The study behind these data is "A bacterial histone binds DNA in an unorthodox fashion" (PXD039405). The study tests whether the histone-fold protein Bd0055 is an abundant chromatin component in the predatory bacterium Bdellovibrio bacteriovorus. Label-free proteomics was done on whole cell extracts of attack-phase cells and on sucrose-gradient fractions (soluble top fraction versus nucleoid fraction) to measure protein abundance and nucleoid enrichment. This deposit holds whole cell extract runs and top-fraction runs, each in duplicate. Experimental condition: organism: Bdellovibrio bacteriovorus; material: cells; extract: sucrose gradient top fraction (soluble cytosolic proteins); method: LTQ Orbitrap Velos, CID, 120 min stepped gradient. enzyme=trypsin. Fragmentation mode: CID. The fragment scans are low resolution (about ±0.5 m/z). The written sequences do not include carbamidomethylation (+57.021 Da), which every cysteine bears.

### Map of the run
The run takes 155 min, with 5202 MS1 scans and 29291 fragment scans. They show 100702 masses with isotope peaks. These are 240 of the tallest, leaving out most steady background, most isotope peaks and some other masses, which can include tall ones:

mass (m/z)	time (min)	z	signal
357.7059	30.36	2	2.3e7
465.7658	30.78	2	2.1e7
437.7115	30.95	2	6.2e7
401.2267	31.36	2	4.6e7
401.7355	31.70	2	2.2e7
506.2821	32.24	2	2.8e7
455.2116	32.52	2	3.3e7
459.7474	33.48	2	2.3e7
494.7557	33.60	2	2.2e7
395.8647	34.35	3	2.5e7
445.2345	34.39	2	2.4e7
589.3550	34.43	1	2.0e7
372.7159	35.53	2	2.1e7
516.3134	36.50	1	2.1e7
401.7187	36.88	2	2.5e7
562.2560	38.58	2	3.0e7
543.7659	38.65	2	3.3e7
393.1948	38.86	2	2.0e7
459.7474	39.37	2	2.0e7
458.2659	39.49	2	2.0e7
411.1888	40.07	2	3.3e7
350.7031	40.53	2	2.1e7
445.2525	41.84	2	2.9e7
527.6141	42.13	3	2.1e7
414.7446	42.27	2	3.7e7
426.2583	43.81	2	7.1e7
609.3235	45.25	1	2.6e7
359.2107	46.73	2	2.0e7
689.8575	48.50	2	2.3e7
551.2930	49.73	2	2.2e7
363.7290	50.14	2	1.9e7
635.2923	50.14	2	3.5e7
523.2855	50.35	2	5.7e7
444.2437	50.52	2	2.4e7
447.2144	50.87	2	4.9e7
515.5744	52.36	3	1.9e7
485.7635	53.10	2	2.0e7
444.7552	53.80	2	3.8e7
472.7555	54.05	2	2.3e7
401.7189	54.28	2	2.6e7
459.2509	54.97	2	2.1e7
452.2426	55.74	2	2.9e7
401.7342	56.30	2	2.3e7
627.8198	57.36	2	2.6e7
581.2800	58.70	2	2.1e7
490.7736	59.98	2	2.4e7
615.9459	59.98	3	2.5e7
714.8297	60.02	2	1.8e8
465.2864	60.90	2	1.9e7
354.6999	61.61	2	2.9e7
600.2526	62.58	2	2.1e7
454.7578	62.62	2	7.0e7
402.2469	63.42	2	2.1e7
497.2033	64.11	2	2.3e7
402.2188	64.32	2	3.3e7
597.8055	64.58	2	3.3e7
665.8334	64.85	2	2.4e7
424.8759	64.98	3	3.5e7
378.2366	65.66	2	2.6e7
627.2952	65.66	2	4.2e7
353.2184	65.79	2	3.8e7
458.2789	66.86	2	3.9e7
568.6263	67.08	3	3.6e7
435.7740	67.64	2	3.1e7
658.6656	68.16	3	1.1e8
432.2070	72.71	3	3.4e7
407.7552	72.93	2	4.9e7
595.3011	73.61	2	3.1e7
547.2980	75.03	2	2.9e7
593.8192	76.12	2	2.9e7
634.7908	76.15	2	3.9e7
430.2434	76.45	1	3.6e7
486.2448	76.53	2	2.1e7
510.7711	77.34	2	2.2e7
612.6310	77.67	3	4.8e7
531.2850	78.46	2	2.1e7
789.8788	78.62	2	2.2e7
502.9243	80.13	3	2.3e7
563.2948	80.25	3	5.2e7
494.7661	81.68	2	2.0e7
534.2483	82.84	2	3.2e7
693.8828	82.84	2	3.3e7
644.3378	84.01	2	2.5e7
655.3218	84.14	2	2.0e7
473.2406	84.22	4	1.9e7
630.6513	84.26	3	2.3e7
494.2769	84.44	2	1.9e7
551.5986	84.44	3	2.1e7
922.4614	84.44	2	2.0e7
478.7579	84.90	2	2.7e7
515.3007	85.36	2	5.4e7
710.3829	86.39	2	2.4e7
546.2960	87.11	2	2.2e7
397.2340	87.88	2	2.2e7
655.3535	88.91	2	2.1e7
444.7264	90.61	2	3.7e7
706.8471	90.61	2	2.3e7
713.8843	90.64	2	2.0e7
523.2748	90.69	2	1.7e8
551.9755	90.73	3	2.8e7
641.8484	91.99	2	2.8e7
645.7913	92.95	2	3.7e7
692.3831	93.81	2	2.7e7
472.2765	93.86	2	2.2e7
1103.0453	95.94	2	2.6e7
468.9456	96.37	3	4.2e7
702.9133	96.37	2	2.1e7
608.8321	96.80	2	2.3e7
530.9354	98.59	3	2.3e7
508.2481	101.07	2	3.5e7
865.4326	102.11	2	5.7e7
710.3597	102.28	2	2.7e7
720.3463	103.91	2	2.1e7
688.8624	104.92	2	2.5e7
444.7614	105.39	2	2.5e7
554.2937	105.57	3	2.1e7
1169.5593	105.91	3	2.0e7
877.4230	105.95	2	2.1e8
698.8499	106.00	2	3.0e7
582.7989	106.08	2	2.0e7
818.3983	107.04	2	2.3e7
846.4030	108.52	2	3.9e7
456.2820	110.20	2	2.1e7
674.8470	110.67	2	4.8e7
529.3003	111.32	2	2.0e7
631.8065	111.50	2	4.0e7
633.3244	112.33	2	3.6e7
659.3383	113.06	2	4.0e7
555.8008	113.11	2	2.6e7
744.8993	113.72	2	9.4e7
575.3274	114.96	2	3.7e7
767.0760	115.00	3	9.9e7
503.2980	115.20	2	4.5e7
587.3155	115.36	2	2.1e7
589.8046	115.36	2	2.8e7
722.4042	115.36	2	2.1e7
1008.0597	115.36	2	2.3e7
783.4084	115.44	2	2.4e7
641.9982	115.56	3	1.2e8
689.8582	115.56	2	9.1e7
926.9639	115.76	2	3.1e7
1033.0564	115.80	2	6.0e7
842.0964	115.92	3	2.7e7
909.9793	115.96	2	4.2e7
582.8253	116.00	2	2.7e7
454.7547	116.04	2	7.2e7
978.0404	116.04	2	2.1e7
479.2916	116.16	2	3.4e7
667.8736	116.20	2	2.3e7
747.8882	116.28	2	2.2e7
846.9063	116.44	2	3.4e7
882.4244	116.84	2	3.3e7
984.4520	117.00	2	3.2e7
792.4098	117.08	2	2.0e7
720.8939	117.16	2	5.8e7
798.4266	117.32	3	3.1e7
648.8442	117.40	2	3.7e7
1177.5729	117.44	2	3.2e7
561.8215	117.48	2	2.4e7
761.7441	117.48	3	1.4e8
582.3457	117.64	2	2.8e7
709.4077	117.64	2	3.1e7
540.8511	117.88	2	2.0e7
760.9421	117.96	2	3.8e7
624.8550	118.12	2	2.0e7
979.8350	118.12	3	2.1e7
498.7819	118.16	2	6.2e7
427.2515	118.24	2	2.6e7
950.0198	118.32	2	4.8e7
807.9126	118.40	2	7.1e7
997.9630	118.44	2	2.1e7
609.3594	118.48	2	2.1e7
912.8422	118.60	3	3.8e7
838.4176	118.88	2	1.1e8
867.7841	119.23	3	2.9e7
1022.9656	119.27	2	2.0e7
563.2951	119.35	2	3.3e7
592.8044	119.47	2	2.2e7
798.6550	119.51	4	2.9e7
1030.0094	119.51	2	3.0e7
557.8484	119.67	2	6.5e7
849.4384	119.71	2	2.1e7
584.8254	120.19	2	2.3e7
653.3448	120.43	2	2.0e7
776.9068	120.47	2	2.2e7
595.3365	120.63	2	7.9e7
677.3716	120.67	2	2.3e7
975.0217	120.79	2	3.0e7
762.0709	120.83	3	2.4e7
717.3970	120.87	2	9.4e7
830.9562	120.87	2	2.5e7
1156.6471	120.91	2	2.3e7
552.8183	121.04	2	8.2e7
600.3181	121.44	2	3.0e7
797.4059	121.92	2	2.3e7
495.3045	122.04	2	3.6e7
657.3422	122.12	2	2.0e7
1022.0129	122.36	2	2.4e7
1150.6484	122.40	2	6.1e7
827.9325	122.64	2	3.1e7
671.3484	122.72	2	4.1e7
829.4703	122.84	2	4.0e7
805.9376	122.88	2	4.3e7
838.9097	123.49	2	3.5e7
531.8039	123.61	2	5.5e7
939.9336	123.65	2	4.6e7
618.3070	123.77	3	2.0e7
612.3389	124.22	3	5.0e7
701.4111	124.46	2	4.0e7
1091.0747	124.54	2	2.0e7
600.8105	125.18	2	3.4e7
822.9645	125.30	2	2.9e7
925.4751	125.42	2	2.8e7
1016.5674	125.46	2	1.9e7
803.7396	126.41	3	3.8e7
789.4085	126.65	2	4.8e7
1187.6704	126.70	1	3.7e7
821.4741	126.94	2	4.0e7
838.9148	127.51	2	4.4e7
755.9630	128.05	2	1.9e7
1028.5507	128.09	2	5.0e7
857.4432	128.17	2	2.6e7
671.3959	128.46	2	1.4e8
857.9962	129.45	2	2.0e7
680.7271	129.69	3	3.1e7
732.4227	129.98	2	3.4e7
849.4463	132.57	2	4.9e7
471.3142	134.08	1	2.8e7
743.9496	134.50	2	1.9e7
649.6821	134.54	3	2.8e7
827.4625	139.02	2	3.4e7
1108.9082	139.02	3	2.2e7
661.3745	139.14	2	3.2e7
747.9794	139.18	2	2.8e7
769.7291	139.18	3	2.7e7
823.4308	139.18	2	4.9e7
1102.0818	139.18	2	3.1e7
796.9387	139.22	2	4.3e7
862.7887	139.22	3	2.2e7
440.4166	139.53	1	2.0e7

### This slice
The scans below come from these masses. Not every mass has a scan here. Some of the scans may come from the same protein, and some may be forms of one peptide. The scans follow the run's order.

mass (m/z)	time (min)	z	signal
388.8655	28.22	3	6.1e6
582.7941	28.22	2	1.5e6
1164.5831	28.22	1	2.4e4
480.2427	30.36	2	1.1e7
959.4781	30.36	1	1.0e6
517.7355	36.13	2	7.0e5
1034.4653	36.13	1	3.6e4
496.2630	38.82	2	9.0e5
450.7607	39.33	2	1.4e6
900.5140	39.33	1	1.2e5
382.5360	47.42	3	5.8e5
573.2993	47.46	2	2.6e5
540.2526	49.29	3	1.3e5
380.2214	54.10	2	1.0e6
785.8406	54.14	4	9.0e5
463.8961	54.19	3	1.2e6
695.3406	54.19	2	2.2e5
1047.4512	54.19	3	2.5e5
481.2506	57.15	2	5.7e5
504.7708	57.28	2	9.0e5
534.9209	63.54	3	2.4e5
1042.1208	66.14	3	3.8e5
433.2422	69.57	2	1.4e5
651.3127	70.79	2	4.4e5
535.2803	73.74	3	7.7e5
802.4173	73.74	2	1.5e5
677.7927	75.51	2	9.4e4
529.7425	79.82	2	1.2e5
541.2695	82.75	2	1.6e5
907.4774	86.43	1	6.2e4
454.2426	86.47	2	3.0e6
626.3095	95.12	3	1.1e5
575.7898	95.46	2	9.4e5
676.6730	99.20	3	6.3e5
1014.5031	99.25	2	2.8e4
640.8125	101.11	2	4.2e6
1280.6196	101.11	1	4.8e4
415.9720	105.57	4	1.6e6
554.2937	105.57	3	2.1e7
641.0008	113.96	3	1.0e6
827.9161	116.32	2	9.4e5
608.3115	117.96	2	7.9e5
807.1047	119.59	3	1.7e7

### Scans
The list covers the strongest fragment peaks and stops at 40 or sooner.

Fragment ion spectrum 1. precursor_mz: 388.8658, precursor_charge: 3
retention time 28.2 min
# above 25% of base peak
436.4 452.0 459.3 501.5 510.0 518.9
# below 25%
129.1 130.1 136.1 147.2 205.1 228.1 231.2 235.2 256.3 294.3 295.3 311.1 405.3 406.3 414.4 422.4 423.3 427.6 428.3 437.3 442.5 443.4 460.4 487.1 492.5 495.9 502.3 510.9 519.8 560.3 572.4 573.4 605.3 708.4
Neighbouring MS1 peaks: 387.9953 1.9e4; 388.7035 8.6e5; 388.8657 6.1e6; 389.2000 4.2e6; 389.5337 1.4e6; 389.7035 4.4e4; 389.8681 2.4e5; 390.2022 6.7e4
Assignments: 436.4: b7^2+, 501.5: y8^2+, 452.0: y7^2+, 510.0: b8^2+, 492.5: y8-H2O^2+, 235.2: a2, 136.1: Imm-Y, 605.3: b5, 129.1: y1-H2O, 560.3: y4, 147.2: y1
Rank 1: YVRGEHEFK (confidence 99%)
From: Restriction endonuclease type I HsdR N-terminal domain-containing protein (Bd2673, Q6MJU5)

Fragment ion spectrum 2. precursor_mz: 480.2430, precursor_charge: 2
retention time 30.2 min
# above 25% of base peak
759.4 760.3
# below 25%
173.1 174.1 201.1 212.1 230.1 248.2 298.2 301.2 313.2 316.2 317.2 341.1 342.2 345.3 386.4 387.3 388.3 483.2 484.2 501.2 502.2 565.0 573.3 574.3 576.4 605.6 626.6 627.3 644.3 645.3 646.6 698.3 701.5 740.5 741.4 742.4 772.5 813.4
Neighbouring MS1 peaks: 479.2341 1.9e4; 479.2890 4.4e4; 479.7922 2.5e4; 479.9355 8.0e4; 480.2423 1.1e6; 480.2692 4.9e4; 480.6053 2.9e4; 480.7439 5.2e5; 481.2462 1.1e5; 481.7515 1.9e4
Assignments: 759.4: y7, 760.3: y7 isotope, 173.1: a2, 644.3: y6, 573.3: y5, 201.1: b2, 316.2: b3, 501.2: b5, 387.3: b4, 645.3: y6 isotope, 741.4: y7-H2O, 574.3: y5 isotope, 484.2: b5-NH3, 248.2: y2, 483.2: b5-H2O, 502.2: b5 isotope, 388.3: b4 isotope
Rank 1: SLDANPNTK (confidence 99%)
From: Restriction endonuclease type I HsdR N-terminal domain-containing protein (Bd2673, Q6MJU5)

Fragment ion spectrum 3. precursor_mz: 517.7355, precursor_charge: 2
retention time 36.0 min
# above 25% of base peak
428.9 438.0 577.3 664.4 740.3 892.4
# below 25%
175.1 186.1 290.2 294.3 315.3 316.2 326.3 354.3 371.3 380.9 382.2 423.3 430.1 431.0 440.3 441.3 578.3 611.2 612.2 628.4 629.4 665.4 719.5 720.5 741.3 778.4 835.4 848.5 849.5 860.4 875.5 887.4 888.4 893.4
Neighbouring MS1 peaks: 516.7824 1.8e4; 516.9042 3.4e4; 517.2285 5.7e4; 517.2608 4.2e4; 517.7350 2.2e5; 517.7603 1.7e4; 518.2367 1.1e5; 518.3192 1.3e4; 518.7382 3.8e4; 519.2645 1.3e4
Assignments: 892.4: y8, 438.0: y8-H2O^2+, 664.4: y5, 577.3: y4, 778.4: y6, 893.4: y8 isotope, 290.2: y2, 835.4: y7, 175.1: y1, 371.3: b5, 440.3: b6-H2O, 665.4: y5 isotope, 578.3: y4 isotope, 860.4: b9
Rank 1: AAGGNSTWDR (confidence 99%)
From: Activator of Hsp90 ATPase homologue 1/2-like C-terminal domain-containing protein (Bd3667, Q6MH87)

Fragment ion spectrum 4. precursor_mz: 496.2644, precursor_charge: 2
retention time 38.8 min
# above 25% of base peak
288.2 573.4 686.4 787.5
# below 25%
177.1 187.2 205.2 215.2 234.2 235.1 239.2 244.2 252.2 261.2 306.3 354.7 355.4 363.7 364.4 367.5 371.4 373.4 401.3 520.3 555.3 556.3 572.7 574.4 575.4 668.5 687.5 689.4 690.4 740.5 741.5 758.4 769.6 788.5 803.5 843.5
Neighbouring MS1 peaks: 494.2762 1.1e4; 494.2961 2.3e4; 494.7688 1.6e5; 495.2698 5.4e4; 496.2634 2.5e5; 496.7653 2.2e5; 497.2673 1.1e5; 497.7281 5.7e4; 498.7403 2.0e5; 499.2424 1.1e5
Assignments: 573.4: y5, 686.4: y6, 787.5: y7, 288.2: b3-H2O, 574.4: y5 isotope, 306.3: b3, 687.5: y6 isotope, 555.3: y5-H2O, 187.2: b2-H2O, 177.1: a2, 788.5: y7 isotope, 371.4: y3, 668.5: y6-H2O, 205.2: b2, 234.2: y2, 769.6: y7-H2O, 758.4: b7, 401.3: b4-H2O, 740.5: b7-H2O, 520.3: b5
Rank 1: GFTITTHSK (confidence 99%)
From: Activator of Hsp90 ATPase homologue 1/2-like C-terminal domain-containing protein (Bd3667, Q6MH87)

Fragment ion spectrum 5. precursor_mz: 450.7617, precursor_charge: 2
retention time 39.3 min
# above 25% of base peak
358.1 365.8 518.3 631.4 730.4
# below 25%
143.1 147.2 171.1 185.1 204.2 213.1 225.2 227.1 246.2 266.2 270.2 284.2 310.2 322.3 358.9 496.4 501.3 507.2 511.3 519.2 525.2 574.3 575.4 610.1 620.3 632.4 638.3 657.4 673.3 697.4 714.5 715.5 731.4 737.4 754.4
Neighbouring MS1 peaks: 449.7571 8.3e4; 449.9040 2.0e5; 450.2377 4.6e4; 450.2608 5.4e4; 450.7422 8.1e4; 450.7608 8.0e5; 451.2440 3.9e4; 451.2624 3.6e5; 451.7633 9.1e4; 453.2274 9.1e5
Assignments: 730.4: y7, 631.4: y6, 365.8: y7^2+, 518.3: y5, 270.2: b3, 171.1: b2, 731.4: y7 isotope, 143.1: a2, 511.3: b5, 204.2: y2, 754.4: b8, 501.3: y5-NH3, 147.2: y1, 632.4: y6 isotope, 737.4: b8-NH3, 697.4: b7, 519.2: y5 isotope
Rank 1: AVVLQGEGK (confidence 99%)
From: Enoyl-CoA hydratase/isomerase family protein (Bd3579, Q6MHG6)

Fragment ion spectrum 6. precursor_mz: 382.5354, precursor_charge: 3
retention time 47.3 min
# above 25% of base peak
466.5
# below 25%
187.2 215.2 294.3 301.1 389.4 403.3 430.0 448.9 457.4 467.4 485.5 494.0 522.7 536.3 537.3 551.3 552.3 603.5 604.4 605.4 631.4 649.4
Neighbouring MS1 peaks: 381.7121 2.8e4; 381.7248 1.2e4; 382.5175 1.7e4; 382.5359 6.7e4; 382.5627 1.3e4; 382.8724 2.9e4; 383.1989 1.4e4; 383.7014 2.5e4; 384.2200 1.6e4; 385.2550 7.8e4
Assignments: 466.5: y7^2+, 187.2: a2, 522.7: y8^2+
Rank 1: TIYHEVVER (confidence 95%)
From: Activator of Hsp90 ATPase homologue 1/2-like C-terminal domain-containing protein (Bd3667, Q6MH87)

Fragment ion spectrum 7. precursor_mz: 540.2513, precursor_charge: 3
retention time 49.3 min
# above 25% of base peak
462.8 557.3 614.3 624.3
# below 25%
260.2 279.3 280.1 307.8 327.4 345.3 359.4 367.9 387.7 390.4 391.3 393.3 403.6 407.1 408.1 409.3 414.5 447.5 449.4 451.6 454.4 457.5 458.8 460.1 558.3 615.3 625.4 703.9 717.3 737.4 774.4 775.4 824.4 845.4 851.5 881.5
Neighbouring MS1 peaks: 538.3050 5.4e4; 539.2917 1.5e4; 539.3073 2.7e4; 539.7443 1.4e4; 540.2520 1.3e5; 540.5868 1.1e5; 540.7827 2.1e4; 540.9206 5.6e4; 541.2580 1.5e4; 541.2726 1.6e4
Assignments: 614.3: y6, 557.3: y5, 774.4: y7, 615.3: y6 isotope, 460.1: y4, 279.3: y5^2+, 717.3: b6, 407.1: b4, 558.3: y5 isotope, 345.3: y3, 845.4: b7, 387.7: y7^2+, 451.6: y8^2+, 359.4: b6^2+, 703.9: y12^2+, 775.4: y7 isotope, 307.8: y6^2+
Rank 1: VLHGYM[+15.9949]QCGPDAVR (confidence 99%)
From: Enoyl-CoA hydratase/isomerase family protein (Bd3579, Q6MHG6)

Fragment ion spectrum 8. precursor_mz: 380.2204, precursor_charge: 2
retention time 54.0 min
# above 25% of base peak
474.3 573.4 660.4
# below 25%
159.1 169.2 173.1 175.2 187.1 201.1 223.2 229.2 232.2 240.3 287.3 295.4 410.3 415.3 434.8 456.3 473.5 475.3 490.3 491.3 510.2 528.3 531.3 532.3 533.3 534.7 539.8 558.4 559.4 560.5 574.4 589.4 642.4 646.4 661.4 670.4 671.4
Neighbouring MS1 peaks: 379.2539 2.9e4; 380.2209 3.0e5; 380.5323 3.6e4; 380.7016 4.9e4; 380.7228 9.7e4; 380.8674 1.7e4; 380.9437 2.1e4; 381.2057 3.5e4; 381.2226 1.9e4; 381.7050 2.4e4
Assignments: 573.4: y5, 474.3: y4, 660.4: y6, 187.1: b2, 287.3: y5^2+, 574.4: y5 isotope, 159.1: a2, 661.4: y6 isotope, 232.2: y2, 475.3: y4 isotope, 415.3: b4, 642.4: y6-H2O, 528.3: b5, 175.2: y1, 456.3: y4-H2O
Rank 1: VSVELGR (confidence 98%)
From: Flagellar motor switch protein FliN (fliN, Q6MI47)

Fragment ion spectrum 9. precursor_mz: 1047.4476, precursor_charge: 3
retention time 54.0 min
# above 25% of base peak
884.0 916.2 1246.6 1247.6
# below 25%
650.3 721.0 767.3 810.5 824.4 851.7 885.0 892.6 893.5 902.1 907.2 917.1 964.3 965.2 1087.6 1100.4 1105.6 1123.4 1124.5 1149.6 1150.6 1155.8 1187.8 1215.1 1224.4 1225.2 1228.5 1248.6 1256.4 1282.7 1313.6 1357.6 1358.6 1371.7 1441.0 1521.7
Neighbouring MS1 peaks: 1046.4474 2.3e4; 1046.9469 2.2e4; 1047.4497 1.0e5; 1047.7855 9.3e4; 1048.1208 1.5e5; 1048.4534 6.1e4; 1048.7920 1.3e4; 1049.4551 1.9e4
Assignments: 1246.6: y12, 1247.6: y12 isotope, 884.0: b17^2+, 1187.8: y22^2+, 767.3: b8, 1123.4: b12, 1357.6: b14, 1256.4: y23^2+, 810.5: b16^2+, 650.3: y6, 1149.6: y11, 892.6: y16^2+, 1228.5: y12-H2O, 1313.6: y24^2+, 1521.7: y14, 1124.5: b12 isotope, 824.4: b9, 1358.6: b14 isotope
Rank 1: SAAAVDDHGPTTPHM[+15.9949]DM[+15.9949]QPPTTAEASTEDK (confidence 90%)
From: Restriction endonuclease type I HsdR N-terminal domain-containing protein (Bd2673, Q6MJU5)

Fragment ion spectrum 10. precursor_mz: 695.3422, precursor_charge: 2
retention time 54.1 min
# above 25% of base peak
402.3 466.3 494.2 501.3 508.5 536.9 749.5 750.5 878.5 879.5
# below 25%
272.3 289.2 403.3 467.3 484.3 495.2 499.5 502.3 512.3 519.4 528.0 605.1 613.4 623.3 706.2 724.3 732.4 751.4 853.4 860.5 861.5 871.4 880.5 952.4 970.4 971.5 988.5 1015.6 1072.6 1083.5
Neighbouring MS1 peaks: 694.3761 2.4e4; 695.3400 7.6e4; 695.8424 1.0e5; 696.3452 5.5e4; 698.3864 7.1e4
Assignments: 749.5: y6, 878.5: y7, 508.5: y8^2+, 494.2: b5-H2O, 879.5: y7 isotope, 750.5: y6 isotope, 402.3: y3, 501.3: y4, 536.9: y9^2+, 970.4: b9-H2O, 860.5: y7-H2O, 724.3: b7-H2O, 495.2: b5-H2O isotope, 512.3: b5, 289.2: y2, 1015.6: y8, 971.5: b9-H2O isotope, 871.4: b8-H2O, 499.5: y8-H2O^2+, 623.3: b6-H2O, 1072.6: y9, 1083.5: b10-H2O, 528.0: y9-H2O^2+, 988.5: b9, 484.3: y4-NH3 or a5, 403.3: y3 isotope, 502.3: y4 isotope, 732.4: y6-NH3, 272.3: y2-NH3
Rank 1: ESTGHETFVINR (confidence 99%)
From: Activator of Hsp90 ATPase homologue 1/2-like C-terminal domain-containing protein (Bd3667, Q6MH87)

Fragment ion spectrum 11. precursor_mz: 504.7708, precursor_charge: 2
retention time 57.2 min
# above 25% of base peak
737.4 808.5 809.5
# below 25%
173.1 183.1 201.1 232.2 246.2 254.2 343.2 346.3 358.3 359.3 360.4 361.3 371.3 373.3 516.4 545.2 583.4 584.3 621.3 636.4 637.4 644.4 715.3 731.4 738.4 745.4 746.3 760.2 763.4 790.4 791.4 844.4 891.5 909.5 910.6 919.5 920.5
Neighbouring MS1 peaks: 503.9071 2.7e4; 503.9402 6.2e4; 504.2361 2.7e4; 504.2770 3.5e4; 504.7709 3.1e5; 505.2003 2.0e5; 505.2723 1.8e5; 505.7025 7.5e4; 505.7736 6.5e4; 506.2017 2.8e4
Assignments: 808.5: y7, 737.4: y6, 809.5: y7 isotope, 636.4: y5, 246.2: y2, 201.1: b2, 909.5: y8, 745.4: b7-H2O, 790.4: y7-H2O, 763.4: b7, 173.1: a2, 738.4: y6 isotope, 254.2: b3-H2O, 361.3: y3, 373.3: b4, 910.6: y8 isotope, 637.4: y5 isotope, 891.5: y8-H2O, 183.1: b2-H2O, 343.2: y3-H2O, 844.4: b8-H2O
Rank 1: VTATFQDVK (confidence 99%)
From: Activator of Hsp90 ATPase homologue 1/2-like C-terminal domain-containing protein (Bd3667, Q6MH87)

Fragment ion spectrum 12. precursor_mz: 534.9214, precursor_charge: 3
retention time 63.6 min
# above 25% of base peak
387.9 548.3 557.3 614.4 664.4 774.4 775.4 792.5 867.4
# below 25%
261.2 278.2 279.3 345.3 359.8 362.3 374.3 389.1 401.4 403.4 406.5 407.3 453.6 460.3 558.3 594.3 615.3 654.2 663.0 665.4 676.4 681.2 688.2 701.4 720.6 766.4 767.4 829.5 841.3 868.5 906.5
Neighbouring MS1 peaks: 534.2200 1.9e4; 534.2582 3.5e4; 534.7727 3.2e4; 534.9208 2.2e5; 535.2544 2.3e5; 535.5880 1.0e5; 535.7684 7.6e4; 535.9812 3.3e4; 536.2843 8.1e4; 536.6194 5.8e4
Against scan 7, this peptide measures about 15.99 Da lighter. Shared peaks include scan 7's y3, y4, y5, y5^2+, y6, y7 and y7^2+. Shifted by that mass: scan 7's b6 to 701.4, b7 to 829.5.
Assignments: 614.4: y6, 557.3: y5, 774.4: y7, 387.9: y7^2+, 775.4: y7 isotope, 615.3: y6 isotope, 279.3: y5^2+, 829.5: b7, 701.4: b6, 558.3: y5 isotope, 345.3: y3, 460.3: y4
Rank 1: VLHGYMQCGPDAVR (confidence 99%)
From: Enoyl-CoA hydratase/isomerase family protein (Bd3579, Q6MHG6)

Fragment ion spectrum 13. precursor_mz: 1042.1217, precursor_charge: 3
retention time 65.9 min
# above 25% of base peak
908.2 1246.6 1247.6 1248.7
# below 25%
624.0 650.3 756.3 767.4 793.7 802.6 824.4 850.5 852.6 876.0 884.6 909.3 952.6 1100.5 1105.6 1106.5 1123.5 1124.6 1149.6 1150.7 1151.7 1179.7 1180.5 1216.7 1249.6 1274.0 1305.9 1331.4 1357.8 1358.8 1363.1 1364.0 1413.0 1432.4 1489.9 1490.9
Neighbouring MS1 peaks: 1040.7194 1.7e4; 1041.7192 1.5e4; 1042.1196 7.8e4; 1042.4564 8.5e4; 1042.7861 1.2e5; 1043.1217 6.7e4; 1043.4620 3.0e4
Against scan 9, this peptide measures about 15.98 Da lighter. Recurring here: scan 9's b8, b9, b12, y6, y11 and y12. Shifted by that mass, divided by the ion's charge: scan 9's b16^2+ to 802.6, b17^2+ to 876.0, y16^2+ to 884.6, y22^2+ to 1179.7, y24^2+ to 1305.9.
Assignments: 1246.6: y12, 1247.6: y12 isotope, 1179.7: y22^2+, 802.6: b16^2+, 1105.6: b12-H2O, 884.6: y16^2+, 1149.6: y11, 1123.5: b12, 1305.9: y24^2+, 876.0: b17^2+, 767.4: b8, 824.4: b9, 1124.6: b12 isotope, 1489.9: b29^2+, 624.0: y12^2+, 1150.7: y11 isotope, 850.5: y8, 1274.0: b25^2+, 1363.1: y25^2+, 1106.5: b12-H2O isotope, 1413.0: y26^2+, 1432.4: b28^2+, 650.3: y6
Rank 1: SAAAVDDHGPTTPHMDM[+15.9949]QPPTTAEASTEDK (confidence 60%) or SAAAVDDHGPTTPHM[+15.9949]DMQPPTTAEASTEDK (confidence 35%)
The site of the modification is ambiguous.
From: Restriction endonuclease type I HsdR N-terminal domain-containing protein (Bd2673, Q6MJU5)

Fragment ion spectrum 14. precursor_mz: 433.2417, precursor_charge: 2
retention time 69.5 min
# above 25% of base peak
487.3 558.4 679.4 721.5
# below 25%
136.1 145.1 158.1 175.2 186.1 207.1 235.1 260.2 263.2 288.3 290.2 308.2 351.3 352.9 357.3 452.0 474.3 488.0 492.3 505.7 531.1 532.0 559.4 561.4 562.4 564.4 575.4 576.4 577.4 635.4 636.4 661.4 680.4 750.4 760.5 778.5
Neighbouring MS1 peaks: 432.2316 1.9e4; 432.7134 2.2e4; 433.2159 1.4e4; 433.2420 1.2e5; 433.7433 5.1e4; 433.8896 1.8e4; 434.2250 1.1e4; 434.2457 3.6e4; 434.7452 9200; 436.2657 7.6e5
Assignments: 558.4: y5, 487.3: y4, 721.5: y6, 308.2: b3, 136.1: Imm-Y, 778.5: y7, 492.3: b5, 357.3: y3-NH3, 760.5: y7-H2O, 260.2: y2, 290.2: b3-H2O, 145.1: b2, 474.3: b5-H2O, 559.4: y5 isotope
Rank 1: SGYALNLK (confidence 99%)
From: Imidazolonepropionase (hutI, Q6MJP9)

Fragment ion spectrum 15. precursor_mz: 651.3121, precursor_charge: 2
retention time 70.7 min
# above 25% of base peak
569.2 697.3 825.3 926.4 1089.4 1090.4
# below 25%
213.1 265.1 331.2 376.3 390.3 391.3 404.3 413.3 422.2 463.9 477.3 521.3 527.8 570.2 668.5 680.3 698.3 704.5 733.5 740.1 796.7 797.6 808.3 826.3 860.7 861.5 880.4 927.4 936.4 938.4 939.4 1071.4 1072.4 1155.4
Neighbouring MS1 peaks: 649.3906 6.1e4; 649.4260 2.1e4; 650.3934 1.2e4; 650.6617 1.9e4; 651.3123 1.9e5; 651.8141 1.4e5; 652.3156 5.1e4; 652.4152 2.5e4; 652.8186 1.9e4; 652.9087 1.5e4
Assignments: 1089.4: y8, 926.4: y7, 1090.4: y8 isotope, 697.3: y5, 825.3: y6, 569.2: y4, 422.2: y3, 927.4: y7 isotope, 1071.4: y8-H2O, 213.1: b2, 698.3: y5 isotope, 404.3: y6-H2O^2+, 570.2: y4 isotope, 808.3: y6-NH3, 826.3: y6 isotope, 733.5: b6, 376.3: b3, 880.4: b7, 680.3: y5-NH3, 1155.4: b9, 477.3: b4, 413.3: y6^2+, 463.9: y7^2+
Rank 1: IVYTQQFCDK (confidence 99%)
From: Activator of Hsp90 ATPase homologue 1/2-like C-terminal domain-containing protein (Bd3667, Q6MH87)

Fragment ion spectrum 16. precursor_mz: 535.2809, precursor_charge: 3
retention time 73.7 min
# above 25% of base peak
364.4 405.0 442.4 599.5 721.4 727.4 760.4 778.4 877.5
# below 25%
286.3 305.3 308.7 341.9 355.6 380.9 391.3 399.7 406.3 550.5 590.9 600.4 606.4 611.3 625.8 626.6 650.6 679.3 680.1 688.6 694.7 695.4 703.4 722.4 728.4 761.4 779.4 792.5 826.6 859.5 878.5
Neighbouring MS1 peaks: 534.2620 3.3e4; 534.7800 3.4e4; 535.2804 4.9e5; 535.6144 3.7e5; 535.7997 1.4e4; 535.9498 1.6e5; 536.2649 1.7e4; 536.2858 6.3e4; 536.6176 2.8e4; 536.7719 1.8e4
Assignments: 778.4: y8, 727.4: b6, 364.4: b6^2+, 721.4: y7, 877.5: y9, 442.4: b8^2+, 405.0: b7-H2O^2+, 760.4: y8-H2O, 406.3: y4, 779.4: y8 isotope, 688.6: y13^2+, 728.4: b6 isotope, 550.5: b10^2+, 606.4: y6, 590.9: b11-H2O^2+, 380.9: y8-H2O^2+, 826.6: b7, 859.5: y9-H2O, 878.5: y9 isotope, 703.4: y7-H2O, 722.4: y7 isotope, 650.6: b12^2+, 761.4: y8-H2O isotope, 679.3: y13-H2O^2+, 305.3: y3
Rank 1: DIRDVQVGDTVTSAK (confidence 99%)
From: Elongation factor 4 (lepA, P60930)

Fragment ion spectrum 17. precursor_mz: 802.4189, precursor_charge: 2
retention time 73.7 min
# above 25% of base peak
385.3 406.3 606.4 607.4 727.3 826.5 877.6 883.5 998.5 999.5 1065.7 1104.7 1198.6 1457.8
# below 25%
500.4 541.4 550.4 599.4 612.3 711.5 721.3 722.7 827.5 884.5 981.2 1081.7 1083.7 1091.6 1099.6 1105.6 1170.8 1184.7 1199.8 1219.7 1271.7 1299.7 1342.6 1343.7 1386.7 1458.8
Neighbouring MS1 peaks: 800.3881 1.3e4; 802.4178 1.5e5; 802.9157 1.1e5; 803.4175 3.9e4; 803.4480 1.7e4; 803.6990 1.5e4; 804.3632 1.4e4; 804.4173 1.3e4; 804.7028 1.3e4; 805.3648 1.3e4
Same neutral mass as scan 16, at another charge and at about the same time. Shared peaks include that scan's b6, b7, b10^2+, y4, y6, y7 and y9.
Assignments: 998.5: b9, 606.4: y6, 883.5: b8, 727.3: b6, 826.5: b7, 999.5: b9 isotope, 406.3: y4, 1457.8: b14, 1198.6: b11, 877.6: y9, 1104.7: y11, 607.4: y6 isotope, 385.3: b3, 1199.8: b11 isotope, 1099.6: b10, 884.5: b8 isotope, 1299.7: b12, 550.4: b10^2+, 500.4: b4, 599.4: b5, 1219.7: y12, 1081.7: b10-H2O, 1386.7: b13, 1271.7: a12, 1458.8: b14 isotope, 1105.6: y11 isotope, 721.3: y7, 827.5: b7 isotope
Rank 1: DIRDVQVGDTVTSAK (confidence 99%)
From: Elongation factor 4 (lepA, P60930)

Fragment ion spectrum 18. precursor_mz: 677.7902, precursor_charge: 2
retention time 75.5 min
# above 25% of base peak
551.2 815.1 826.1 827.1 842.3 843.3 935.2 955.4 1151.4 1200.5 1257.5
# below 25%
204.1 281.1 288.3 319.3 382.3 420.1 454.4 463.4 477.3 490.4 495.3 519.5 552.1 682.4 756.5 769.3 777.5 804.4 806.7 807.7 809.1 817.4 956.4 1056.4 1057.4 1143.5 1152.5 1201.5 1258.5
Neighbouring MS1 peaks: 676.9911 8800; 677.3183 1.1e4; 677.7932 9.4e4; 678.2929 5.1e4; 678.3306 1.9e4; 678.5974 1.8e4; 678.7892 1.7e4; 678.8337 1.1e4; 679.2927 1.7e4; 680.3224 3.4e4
Assignments: 842.3: y7, 551.2: y5, 1151.4: b11, 955.4: y8, 935.2: b9, 1257.5: y12, 843.3: y7 isotope, 1200.5: y11, 420.1: y4, 1056.4: y9, 1152.5: b11 isotope, 956.4: y8 isotope, 1258.5: y12 isotope, 495.3: b6-H2O, 552.1: y5 isotope, 204.1: y2, 682.4: y6, 1201.5: y11 isotope, 1057.4: y9 isotope, 319.3: y3, 281.1: b4-H2O, 1143.5: y10, 804.4: b8
Rank 1: PGGSTLCMMTDGK (confidence 99%)
From: Activator of Hsp90 ATPase homologue 1/2-like C-terminal domain-containing protein (Bd3667, Q6MH87)

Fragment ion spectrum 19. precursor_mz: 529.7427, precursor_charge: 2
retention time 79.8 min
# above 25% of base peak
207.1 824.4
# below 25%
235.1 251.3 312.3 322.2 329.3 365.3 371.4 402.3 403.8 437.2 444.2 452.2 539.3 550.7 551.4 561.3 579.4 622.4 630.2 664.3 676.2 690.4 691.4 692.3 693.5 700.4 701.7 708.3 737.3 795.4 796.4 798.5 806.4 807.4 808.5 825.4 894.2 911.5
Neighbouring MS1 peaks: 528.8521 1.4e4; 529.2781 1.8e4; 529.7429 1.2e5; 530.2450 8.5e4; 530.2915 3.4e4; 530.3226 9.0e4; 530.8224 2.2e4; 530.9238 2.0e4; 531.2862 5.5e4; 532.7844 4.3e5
Assignments: 824.4: y8, 207.1: a2, 235.1: b2, 737.3: y7, 551.4: y5, 806.4: y8-H2O, 403.8: y8-H2O^2+, 622.4: y6, 365.3: y3, 437.2: b4, 561.3: b6-H2O, 322.2: b3, 579.4: b6, 825.4: y8 isotope
Rank 1: SFSDAADFAK (confidence 99%)
From: RNA polymerase sigma-E factor (rpoE, Q6MPH3)

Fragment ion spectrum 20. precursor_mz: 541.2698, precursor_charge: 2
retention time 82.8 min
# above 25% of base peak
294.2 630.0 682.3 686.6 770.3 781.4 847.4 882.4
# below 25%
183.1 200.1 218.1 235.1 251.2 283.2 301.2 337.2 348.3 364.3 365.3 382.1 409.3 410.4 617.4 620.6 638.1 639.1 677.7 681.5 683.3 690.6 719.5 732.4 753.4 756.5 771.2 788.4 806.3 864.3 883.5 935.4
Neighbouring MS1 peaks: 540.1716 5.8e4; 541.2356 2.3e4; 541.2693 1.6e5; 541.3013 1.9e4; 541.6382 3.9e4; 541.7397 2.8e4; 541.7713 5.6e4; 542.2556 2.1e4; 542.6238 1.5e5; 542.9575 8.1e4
Assignments: 882.4: y7, 682.3: y5, 294.2: y2, 781.4: y6, 770.3: b7-H2O, 200.1: b2, 864.3: y7-H2O, 409.3: y3, 683.3: y5 isotope, 382.1: b4-H2O or y6-H2O^2+, 788.4: b7, 183.1: b2-NH3, 883.5: y7 isotope, 283.2: b3-H2O, 771.2: b7-H2O isotope, 301.2: b3, 935.4: b8
Rank 1: AQTVCLDFK (confidence 99%)
From: Elongation factor 4 (lepA, P60930)

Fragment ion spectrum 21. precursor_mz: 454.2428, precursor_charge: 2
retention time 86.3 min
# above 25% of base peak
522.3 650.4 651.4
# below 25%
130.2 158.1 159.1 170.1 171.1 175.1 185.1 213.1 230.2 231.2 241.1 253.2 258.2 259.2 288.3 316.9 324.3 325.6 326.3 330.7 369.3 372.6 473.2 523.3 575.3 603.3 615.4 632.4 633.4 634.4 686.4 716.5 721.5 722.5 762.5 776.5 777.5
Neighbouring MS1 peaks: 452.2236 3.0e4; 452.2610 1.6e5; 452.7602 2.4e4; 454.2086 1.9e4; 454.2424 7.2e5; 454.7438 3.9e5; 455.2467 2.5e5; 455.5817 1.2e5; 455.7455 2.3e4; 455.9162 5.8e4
Assignments: 650.4: y5, 522.3: y4, 651.4: y5 isotope, 721.5: y6, 258.2: b2, 633.4: y5-NH3, 241.1: b2-NH3, 230.2: a2, 288.3: y2, 523.3: y4 isotope, 175.1: y1, 722.5: y6 isotope, 369.3: b3-NH3, 158.1: y1-NH3, 603.3: b5-NH3, 632.4: y5-H2O, 716.5: b6-NH3, 634.4: y5-NH3 isotope, 473.2: b4
Rank 1: WAQSFLR (confidence 99%)
From: Restriction endonuclease type I HsdR N-terminal domain-containing protein (Bd2673, Q6MJU5)

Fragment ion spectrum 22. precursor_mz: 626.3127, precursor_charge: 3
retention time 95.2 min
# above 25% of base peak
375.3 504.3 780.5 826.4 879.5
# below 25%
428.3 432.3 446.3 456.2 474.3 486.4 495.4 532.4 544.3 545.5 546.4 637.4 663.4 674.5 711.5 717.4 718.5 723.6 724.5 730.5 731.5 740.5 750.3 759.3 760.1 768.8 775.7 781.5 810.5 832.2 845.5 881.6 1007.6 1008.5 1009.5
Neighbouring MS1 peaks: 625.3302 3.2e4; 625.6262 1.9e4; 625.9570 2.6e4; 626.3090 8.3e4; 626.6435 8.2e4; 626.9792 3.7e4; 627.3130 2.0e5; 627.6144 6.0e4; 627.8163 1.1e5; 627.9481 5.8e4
Assignments: no assignments
Rank 1: not identified

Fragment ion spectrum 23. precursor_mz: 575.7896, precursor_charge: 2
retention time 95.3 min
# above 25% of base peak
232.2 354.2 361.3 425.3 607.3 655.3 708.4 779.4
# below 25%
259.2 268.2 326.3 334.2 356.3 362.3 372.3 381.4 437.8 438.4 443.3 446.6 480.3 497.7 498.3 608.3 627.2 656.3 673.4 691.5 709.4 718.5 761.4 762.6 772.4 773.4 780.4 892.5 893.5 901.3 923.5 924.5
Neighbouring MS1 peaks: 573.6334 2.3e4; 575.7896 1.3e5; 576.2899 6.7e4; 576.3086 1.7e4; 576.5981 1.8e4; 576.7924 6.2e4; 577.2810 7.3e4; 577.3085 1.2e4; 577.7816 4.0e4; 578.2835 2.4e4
Assignments: 607.3: y5, 708.4: y6, 361.3: y3, 354.2: b3-H2O, 779.4: y7, 425.3: b4-H2O, 232.2: y2, 709.4: y6 isotope, 608.3: y5 isotope, 892.5: y8, 437.8: y8-H2O^2+, 772.4: b7-H2O, 381.4: y7-H2O^2+, 673.4: b6-H2O, 780.4: y7 isotope, 259.2: b2, 893.5: y8 isotope, 773.4: b7-H2O isotope, 761.4: y7-H2O, 372.3: b3, 362.3: y3 isotope, 901.3: b8-H2O
Rank 1: EELATFVEGR (confidence 99%)
From: Activator of Hsp90 ATPase homologue 1/2-like C-terminal domain-containing protein (Bd3667, Q6MH87)

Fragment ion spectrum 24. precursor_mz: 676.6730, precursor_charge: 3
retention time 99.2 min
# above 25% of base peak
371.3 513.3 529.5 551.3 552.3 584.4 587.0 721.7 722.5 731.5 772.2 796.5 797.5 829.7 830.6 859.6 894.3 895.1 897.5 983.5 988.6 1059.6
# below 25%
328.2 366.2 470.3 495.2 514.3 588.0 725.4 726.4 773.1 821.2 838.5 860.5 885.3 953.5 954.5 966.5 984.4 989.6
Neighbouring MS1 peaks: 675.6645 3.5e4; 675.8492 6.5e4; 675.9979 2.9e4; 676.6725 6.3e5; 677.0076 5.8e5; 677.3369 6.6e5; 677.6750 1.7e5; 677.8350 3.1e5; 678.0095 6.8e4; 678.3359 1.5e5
Assignments: 371.3: b3, 721.7: y14^2+, 587.0: y11^2+, 894.3: y17^2+, 772.2: y15^2+, 829.7: y16^2+, 529.5: y10^2+, 796.5: y8, 513.3: y5, 897.5: y9, 797.5: y8 isotope, 726.4: b7-NH3, 725.4: b7-H2O, 495.2: y5-H2O, 514.3: y5 isotope, 953.5: b9-H2O, 838.5: b8-H2O
Rank 1: QIEDTVGLDCTGIIHASAK (confidence 90%)
From: Elongation factor 4 (lepA, P60930)

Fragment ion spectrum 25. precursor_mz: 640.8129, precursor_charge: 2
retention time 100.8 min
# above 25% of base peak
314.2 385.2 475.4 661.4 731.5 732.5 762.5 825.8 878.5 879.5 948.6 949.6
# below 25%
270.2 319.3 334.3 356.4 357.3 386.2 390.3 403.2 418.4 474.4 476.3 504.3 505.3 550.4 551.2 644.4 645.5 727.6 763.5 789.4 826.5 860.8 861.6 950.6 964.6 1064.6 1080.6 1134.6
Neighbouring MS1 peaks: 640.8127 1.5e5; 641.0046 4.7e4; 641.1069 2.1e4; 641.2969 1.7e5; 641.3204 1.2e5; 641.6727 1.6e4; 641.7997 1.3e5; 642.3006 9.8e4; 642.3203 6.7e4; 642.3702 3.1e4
Assignments: 731.5: y7, 878.5: y8, 732.5: y7 isotope, 879.5: y8 isotope, 385.2: b4-H2O, 949.6: y9, 475.4: y9^2+, 314.2: b3-H2O, 550.4: b5, 644.4: y6, 950.6: y9 isotope, 1134.6: b11, 418.4: y4, 645.5: y6 isotope, 403.2: b4, 1080.6: y10
Rank 1: EAMAFSPESLAK (confidence 99%)
From: Restriction endonuclease type I HsdR N-terminal domain-containing protein (Bd2673, Q6MJU5)

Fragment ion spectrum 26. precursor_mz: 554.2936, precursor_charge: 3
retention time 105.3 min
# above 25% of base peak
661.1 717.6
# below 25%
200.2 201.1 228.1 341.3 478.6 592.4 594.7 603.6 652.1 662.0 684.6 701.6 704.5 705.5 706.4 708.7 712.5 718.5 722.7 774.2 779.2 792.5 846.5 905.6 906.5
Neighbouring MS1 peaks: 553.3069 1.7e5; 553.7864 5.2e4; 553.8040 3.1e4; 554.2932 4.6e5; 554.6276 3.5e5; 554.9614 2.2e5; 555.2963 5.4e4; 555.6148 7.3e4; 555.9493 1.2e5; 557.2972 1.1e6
Assignments: 717.6: y12^2+, 661.1: y11^2+, 200.2: a2, 603.6: y10^2+, 905.6: y7, 701.6: b12^2+, 341.3: b3, 906.5: y7 isotope
Rank 1: NLLDQATEHLHELK (confidence 90%)
From: Restriction endonuclease type I HsdR N-terminal domain-containing protein (Bd2673, Q6MJU5)

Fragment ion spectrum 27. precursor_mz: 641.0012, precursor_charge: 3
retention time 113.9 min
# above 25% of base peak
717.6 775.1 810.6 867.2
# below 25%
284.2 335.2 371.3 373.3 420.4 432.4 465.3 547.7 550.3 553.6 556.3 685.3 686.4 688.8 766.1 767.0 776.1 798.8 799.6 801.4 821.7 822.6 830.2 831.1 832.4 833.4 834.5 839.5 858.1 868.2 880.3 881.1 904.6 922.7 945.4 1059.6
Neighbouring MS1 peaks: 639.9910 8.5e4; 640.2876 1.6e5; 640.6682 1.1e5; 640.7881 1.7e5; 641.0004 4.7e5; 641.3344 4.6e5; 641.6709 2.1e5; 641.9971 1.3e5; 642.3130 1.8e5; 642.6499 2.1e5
Assignments: 810.6: y16^2+, 867.2: y17^2+, 775.1: y15^2+, 717.6: y14^2+, 766.1: y15-H2O^2+, 284.2: b3-H2O, 688.8: y13^2+, 465.3: b10^2+, 432.4: y3, 373.3: b4
Rank 1: STLADGLLSATGSLSDREK (confidence 99%)
From: Elongation factor 4 (lepA, P60930)

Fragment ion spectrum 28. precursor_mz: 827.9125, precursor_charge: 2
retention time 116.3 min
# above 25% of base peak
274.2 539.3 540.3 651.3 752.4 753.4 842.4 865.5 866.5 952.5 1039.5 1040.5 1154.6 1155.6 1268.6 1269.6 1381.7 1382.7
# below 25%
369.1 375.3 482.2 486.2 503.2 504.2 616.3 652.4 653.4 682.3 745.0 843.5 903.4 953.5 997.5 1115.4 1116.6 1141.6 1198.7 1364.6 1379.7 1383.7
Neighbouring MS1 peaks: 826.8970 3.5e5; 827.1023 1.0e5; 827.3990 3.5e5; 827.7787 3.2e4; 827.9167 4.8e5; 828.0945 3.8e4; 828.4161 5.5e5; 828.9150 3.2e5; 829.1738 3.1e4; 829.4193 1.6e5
Assignments: 1381.7: y12, 1268.6: y11, 1039.5: y9, 752.4: y6, 952.5: y8, 1382.7: y12 isotope, 1154.6: y10, 1269.6: y11 isotope, 753.4: y6 isotope, 651.3: y5, 865.5: y7, 1040.5: y9 isotope, 274.2: b2, 953.5: y8 isotope, 616.3: b5, 504.2: y4, 369.1: b3-H2O, 652.4: y5 isotope, 903.4: b8, 375.3: y3, 682.3: y12-H2O^2+, 1364.6: y12-NH3, 1379.7: b12, 486.2: y4-H2O
Rank 1: LCLNDSSLTFEVEK (confidence 90%)
From: Elongation factor 4 (lepA, P60930)

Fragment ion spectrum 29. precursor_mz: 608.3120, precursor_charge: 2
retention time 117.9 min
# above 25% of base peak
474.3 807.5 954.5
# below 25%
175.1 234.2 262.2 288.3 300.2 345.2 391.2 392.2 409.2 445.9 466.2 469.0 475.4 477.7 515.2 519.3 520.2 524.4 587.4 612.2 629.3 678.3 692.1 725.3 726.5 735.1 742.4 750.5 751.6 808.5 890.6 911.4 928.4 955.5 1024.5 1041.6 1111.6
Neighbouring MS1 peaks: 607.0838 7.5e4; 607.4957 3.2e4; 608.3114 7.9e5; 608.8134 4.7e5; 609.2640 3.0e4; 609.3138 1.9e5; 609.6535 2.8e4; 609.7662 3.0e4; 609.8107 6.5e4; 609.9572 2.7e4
Assignments: 807.5: y7, 954.5: y8, 474.3: y4, 750.5: y6, 409.2: b3, 477.7: y8^2+, 808.5: y7 isotope, 742.4: b6, 629.3: b5, 234.2: a2, 955.5: y8 isotope, 725.3: b6-NH3, 1041.6: b9, 262.2: b2, 587.4: y5, 391.2: b3-H2O, 475.4: y4 isotope, 466.2: b4, 751.6: y6 isotope, 175.1: y1, 612.2: b5-NH3, 1024.5: b9-NH3, 726.5: b6-NH3 isotope
Rank 1: NFFGYLAEVR (confidence 99%)
From: Uncharacterized protein (AZI87_06210, A0A162GS23)

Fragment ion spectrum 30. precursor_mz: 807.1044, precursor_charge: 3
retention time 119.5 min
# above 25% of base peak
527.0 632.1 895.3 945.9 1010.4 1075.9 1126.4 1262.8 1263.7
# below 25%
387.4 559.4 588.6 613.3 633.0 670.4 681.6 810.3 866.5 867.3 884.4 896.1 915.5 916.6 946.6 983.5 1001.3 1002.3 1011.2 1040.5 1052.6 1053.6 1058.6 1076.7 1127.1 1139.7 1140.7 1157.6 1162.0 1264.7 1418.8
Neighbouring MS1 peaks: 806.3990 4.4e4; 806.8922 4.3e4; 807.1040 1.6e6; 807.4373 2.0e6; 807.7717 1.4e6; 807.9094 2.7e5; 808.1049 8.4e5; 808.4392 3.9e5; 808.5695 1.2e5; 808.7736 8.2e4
Assignments: no assignments
Rank 1: no peptide assigned

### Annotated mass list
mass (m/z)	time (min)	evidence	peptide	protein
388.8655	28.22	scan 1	YVRGEHEFK	Restriction endonuclease type I HsdR N-terminal domain-containing protein (Q6MJU5)
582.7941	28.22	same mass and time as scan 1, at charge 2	YVRGEHEFK	Restriction endonuclease type I HsdR N-terminal domain-containing protein (Q6MJU5)
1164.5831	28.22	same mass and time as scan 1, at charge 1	YVRGEHEFK	Restriction endonuclease type I HsdR N-terminal domain-containing protein (Q6MJU5)
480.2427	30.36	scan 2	SLDANPNTK	Restriction endonuclease type I HsdR N-terminal domain-containing protein (Q6MJU5)
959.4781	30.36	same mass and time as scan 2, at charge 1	SLDANPNTK	Restriction endonuclease type I HsdR N-terminal domain-containing protein (Q6MJU5)
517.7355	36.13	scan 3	AAGGNSTWDR	Activator of Hsp90 ATPase homologue 1/2-like C-terminal domain-containing protein (Q6MH87)
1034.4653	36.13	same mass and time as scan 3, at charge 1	AAGGNSTWDR	Activator of Hsp90 ATPase homologue 1/2-like C-terminal domain-containing protein (Q6MH87)
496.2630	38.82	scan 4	GFTITTHSK	Activator of Hsp90 ATPase homologue 1/2-like C-terminal domain-containing protein (Q6MH87)
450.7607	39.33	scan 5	AVVLQGEGK	Enoyl-CoA hydratase/isomerase family protein (Q6MHG6)
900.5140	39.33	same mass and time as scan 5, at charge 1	AVVLQGEGK	Enoyl-CoA hydratase/isomerase family protein (Q6MHG6)
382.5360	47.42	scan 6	TIYHEVVER	Activator of Hsp90 ATPase homologue 1/2-like C-terminal domain-containing protein (Q6MH87)
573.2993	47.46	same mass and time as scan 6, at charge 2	TIYHEVVER	Activator of Hsp90 ATPase homologue 1/2-like C-terminal domain-containing protein (Q6MH87)
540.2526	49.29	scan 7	VLHGYM[+15.9949]QCGPDAVR	Enoyl-CoA hydratase/isomerase family protein (Q6MHG6)
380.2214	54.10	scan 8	VSVELGR	fliN
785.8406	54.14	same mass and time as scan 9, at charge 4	SAAAVDDHGPTTPHM[+15.9949]DM[+15.9949]QPPTTAEASTEDK	Restriction endonuclease type I HsdR N-terminal domain-containing protein (Q6MJU5)
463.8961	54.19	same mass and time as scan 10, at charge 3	ESTGHETFVINR	Activator of Hsp90 ATPase homologue 1/2-like C-terminal domain-containing protein (Q6MH87)
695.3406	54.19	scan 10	ESTGHETFVINR	Activator of Hsp90 ATPase homologue 1/2-like C-terminal domain-containing protein (Q6MH87)
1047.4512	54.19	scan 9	SAAAVDDHGPTTPHM[+15.9949]DM[+15.9949]QPPTTAEASTEDK	Restriction endonuclease type I HsdR N-terminal domain-containing protein (Q6MJU5)
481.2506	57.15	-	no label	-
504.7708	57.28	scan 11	VTATFQDVK	Activator of Hsp90 ATPase homologue 1/2-like C-terminal domain-containing protein (Q6MH87)
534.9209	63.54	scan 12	VLHGYMQCGPDAVR	Enoyl-CoA hydratase/isomerase family protein (Q6MHG6)
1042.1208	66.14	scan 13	SAAAVDDHGPTTPHMDM[+15.9949]QPPTTAEASTEDK (site uncertain)	Restriction endonuclease type I HsdR N-terminal domain-containing protein (Q6MJU5)
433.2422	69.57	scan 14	SGYALNLK	hutI
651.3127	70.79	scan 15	IVYTQQFCDK	Activator of Hsp90 ATPase homologue 1/2-like C-terminal domain-containing protein (Q6MH87)
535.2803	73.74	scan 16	DIRDVQVGDTVTSAK	lepA
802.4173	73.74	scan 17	DIRDVQVGDTVTSAK	lepA
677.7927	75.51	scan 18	PGGSTLCMMTDGK	Activator of Hsp90 ATPase homologue 1/2-like C-terminal domain-containing protein (Q6MH87)
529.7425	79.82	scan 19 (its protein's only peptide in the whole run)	SFSDAADFAK	rpoE (rests on one peptide)
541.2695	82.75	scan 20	AQTVCLDFK	lepA
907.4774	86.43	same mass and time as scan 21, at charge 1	WAQSFLR	Restriction endonuclease type I HsdR N-terminal domain-containing protein (Q6MJU5)
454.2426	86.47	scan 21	WAQSFLR	Restriction endonuclease type I HsdR N-terminal domain-containing protein (Q6MJU5)
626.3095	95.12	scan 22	no label	-
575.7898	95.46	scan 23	EELATFVEGR	Activator of Hsp90 ATPase homologue 1/2-like C-terminal domain-containing protein (Q6MH87)
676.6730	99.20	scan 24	QIEDTVGLDCTGIIHASAK	lepA
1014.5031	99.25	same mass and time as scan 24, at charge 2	QIEDTVGLDCTGIIHASAK	lepA
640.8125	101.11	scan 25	EAMAFSPESLAK	Restriction endonuclease type I HsdR N-terminal domain-containing protein (Q6MJU5)
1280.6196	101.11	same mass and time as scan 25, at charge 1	EAMAFSPESLAK	Restriction endonuclease type I HsdR N-terminal domain-containing protein (Q6MJU5)
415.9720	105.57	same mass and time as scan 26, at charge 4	NLLDQATEHLHELK	Restriction endonuclease type I HsdR N-terminal domain-containing protein (Q6MJU5)
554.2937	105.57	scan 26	NLLDQATEHLHELK	Restriction endonuclease type I HsdR N-terminal domain-containing protein (Q6MJU5)
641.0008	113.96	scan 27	STLADGLLSATGSLSDREK	lepA
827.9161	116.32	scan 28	LCLNDSSLTFEVEK	lepA
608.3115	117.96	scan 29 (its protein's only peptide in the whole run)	NFFGYLAEVR	Uncharacterized protein (A0A162GS23) (rests on one peptide)
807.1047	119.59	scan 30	no label	-

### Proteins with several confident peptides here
- Scans 1, 2, 9, 13, 21, 25 and 26: 6 peptides of Restriction endonuclease type I HsdR N-terminal domain-containing protein (Bd2673, Q6MJU5). These scans cover residues 13-35, 42-48, 187-198, 212-220 and 273-302 of its 305 residues.
- Scans 3, 4, 6, 10, 11, 15, 18 and 23: 8 peptides of Activator of Hsp90 ATPase homologue 1/2-like C-terminal domain-containing protein (Bd3667, Q6MH87). These scans cover residues 41-49, 73-81, 100-108, 134-143, 151-162, 201-213, 232-241 and 287-296 of its 317 residues.
- Scans 5, 7 and 12: 2 peptides of Enoyl-CoA hydratase/isomerase family protein (Bd3579, Q6MHG6). These scans cover residues 49-57 and 194-207 of its 259 residues.
- Scans 16, 17, 20, 24, 27 and 28: 5 peptides of Elongation factor 4 (lepA, P60930). These scans cover residues 20-38, 58-66, 148-166, 266-280 and 319-332 of its 599 residues.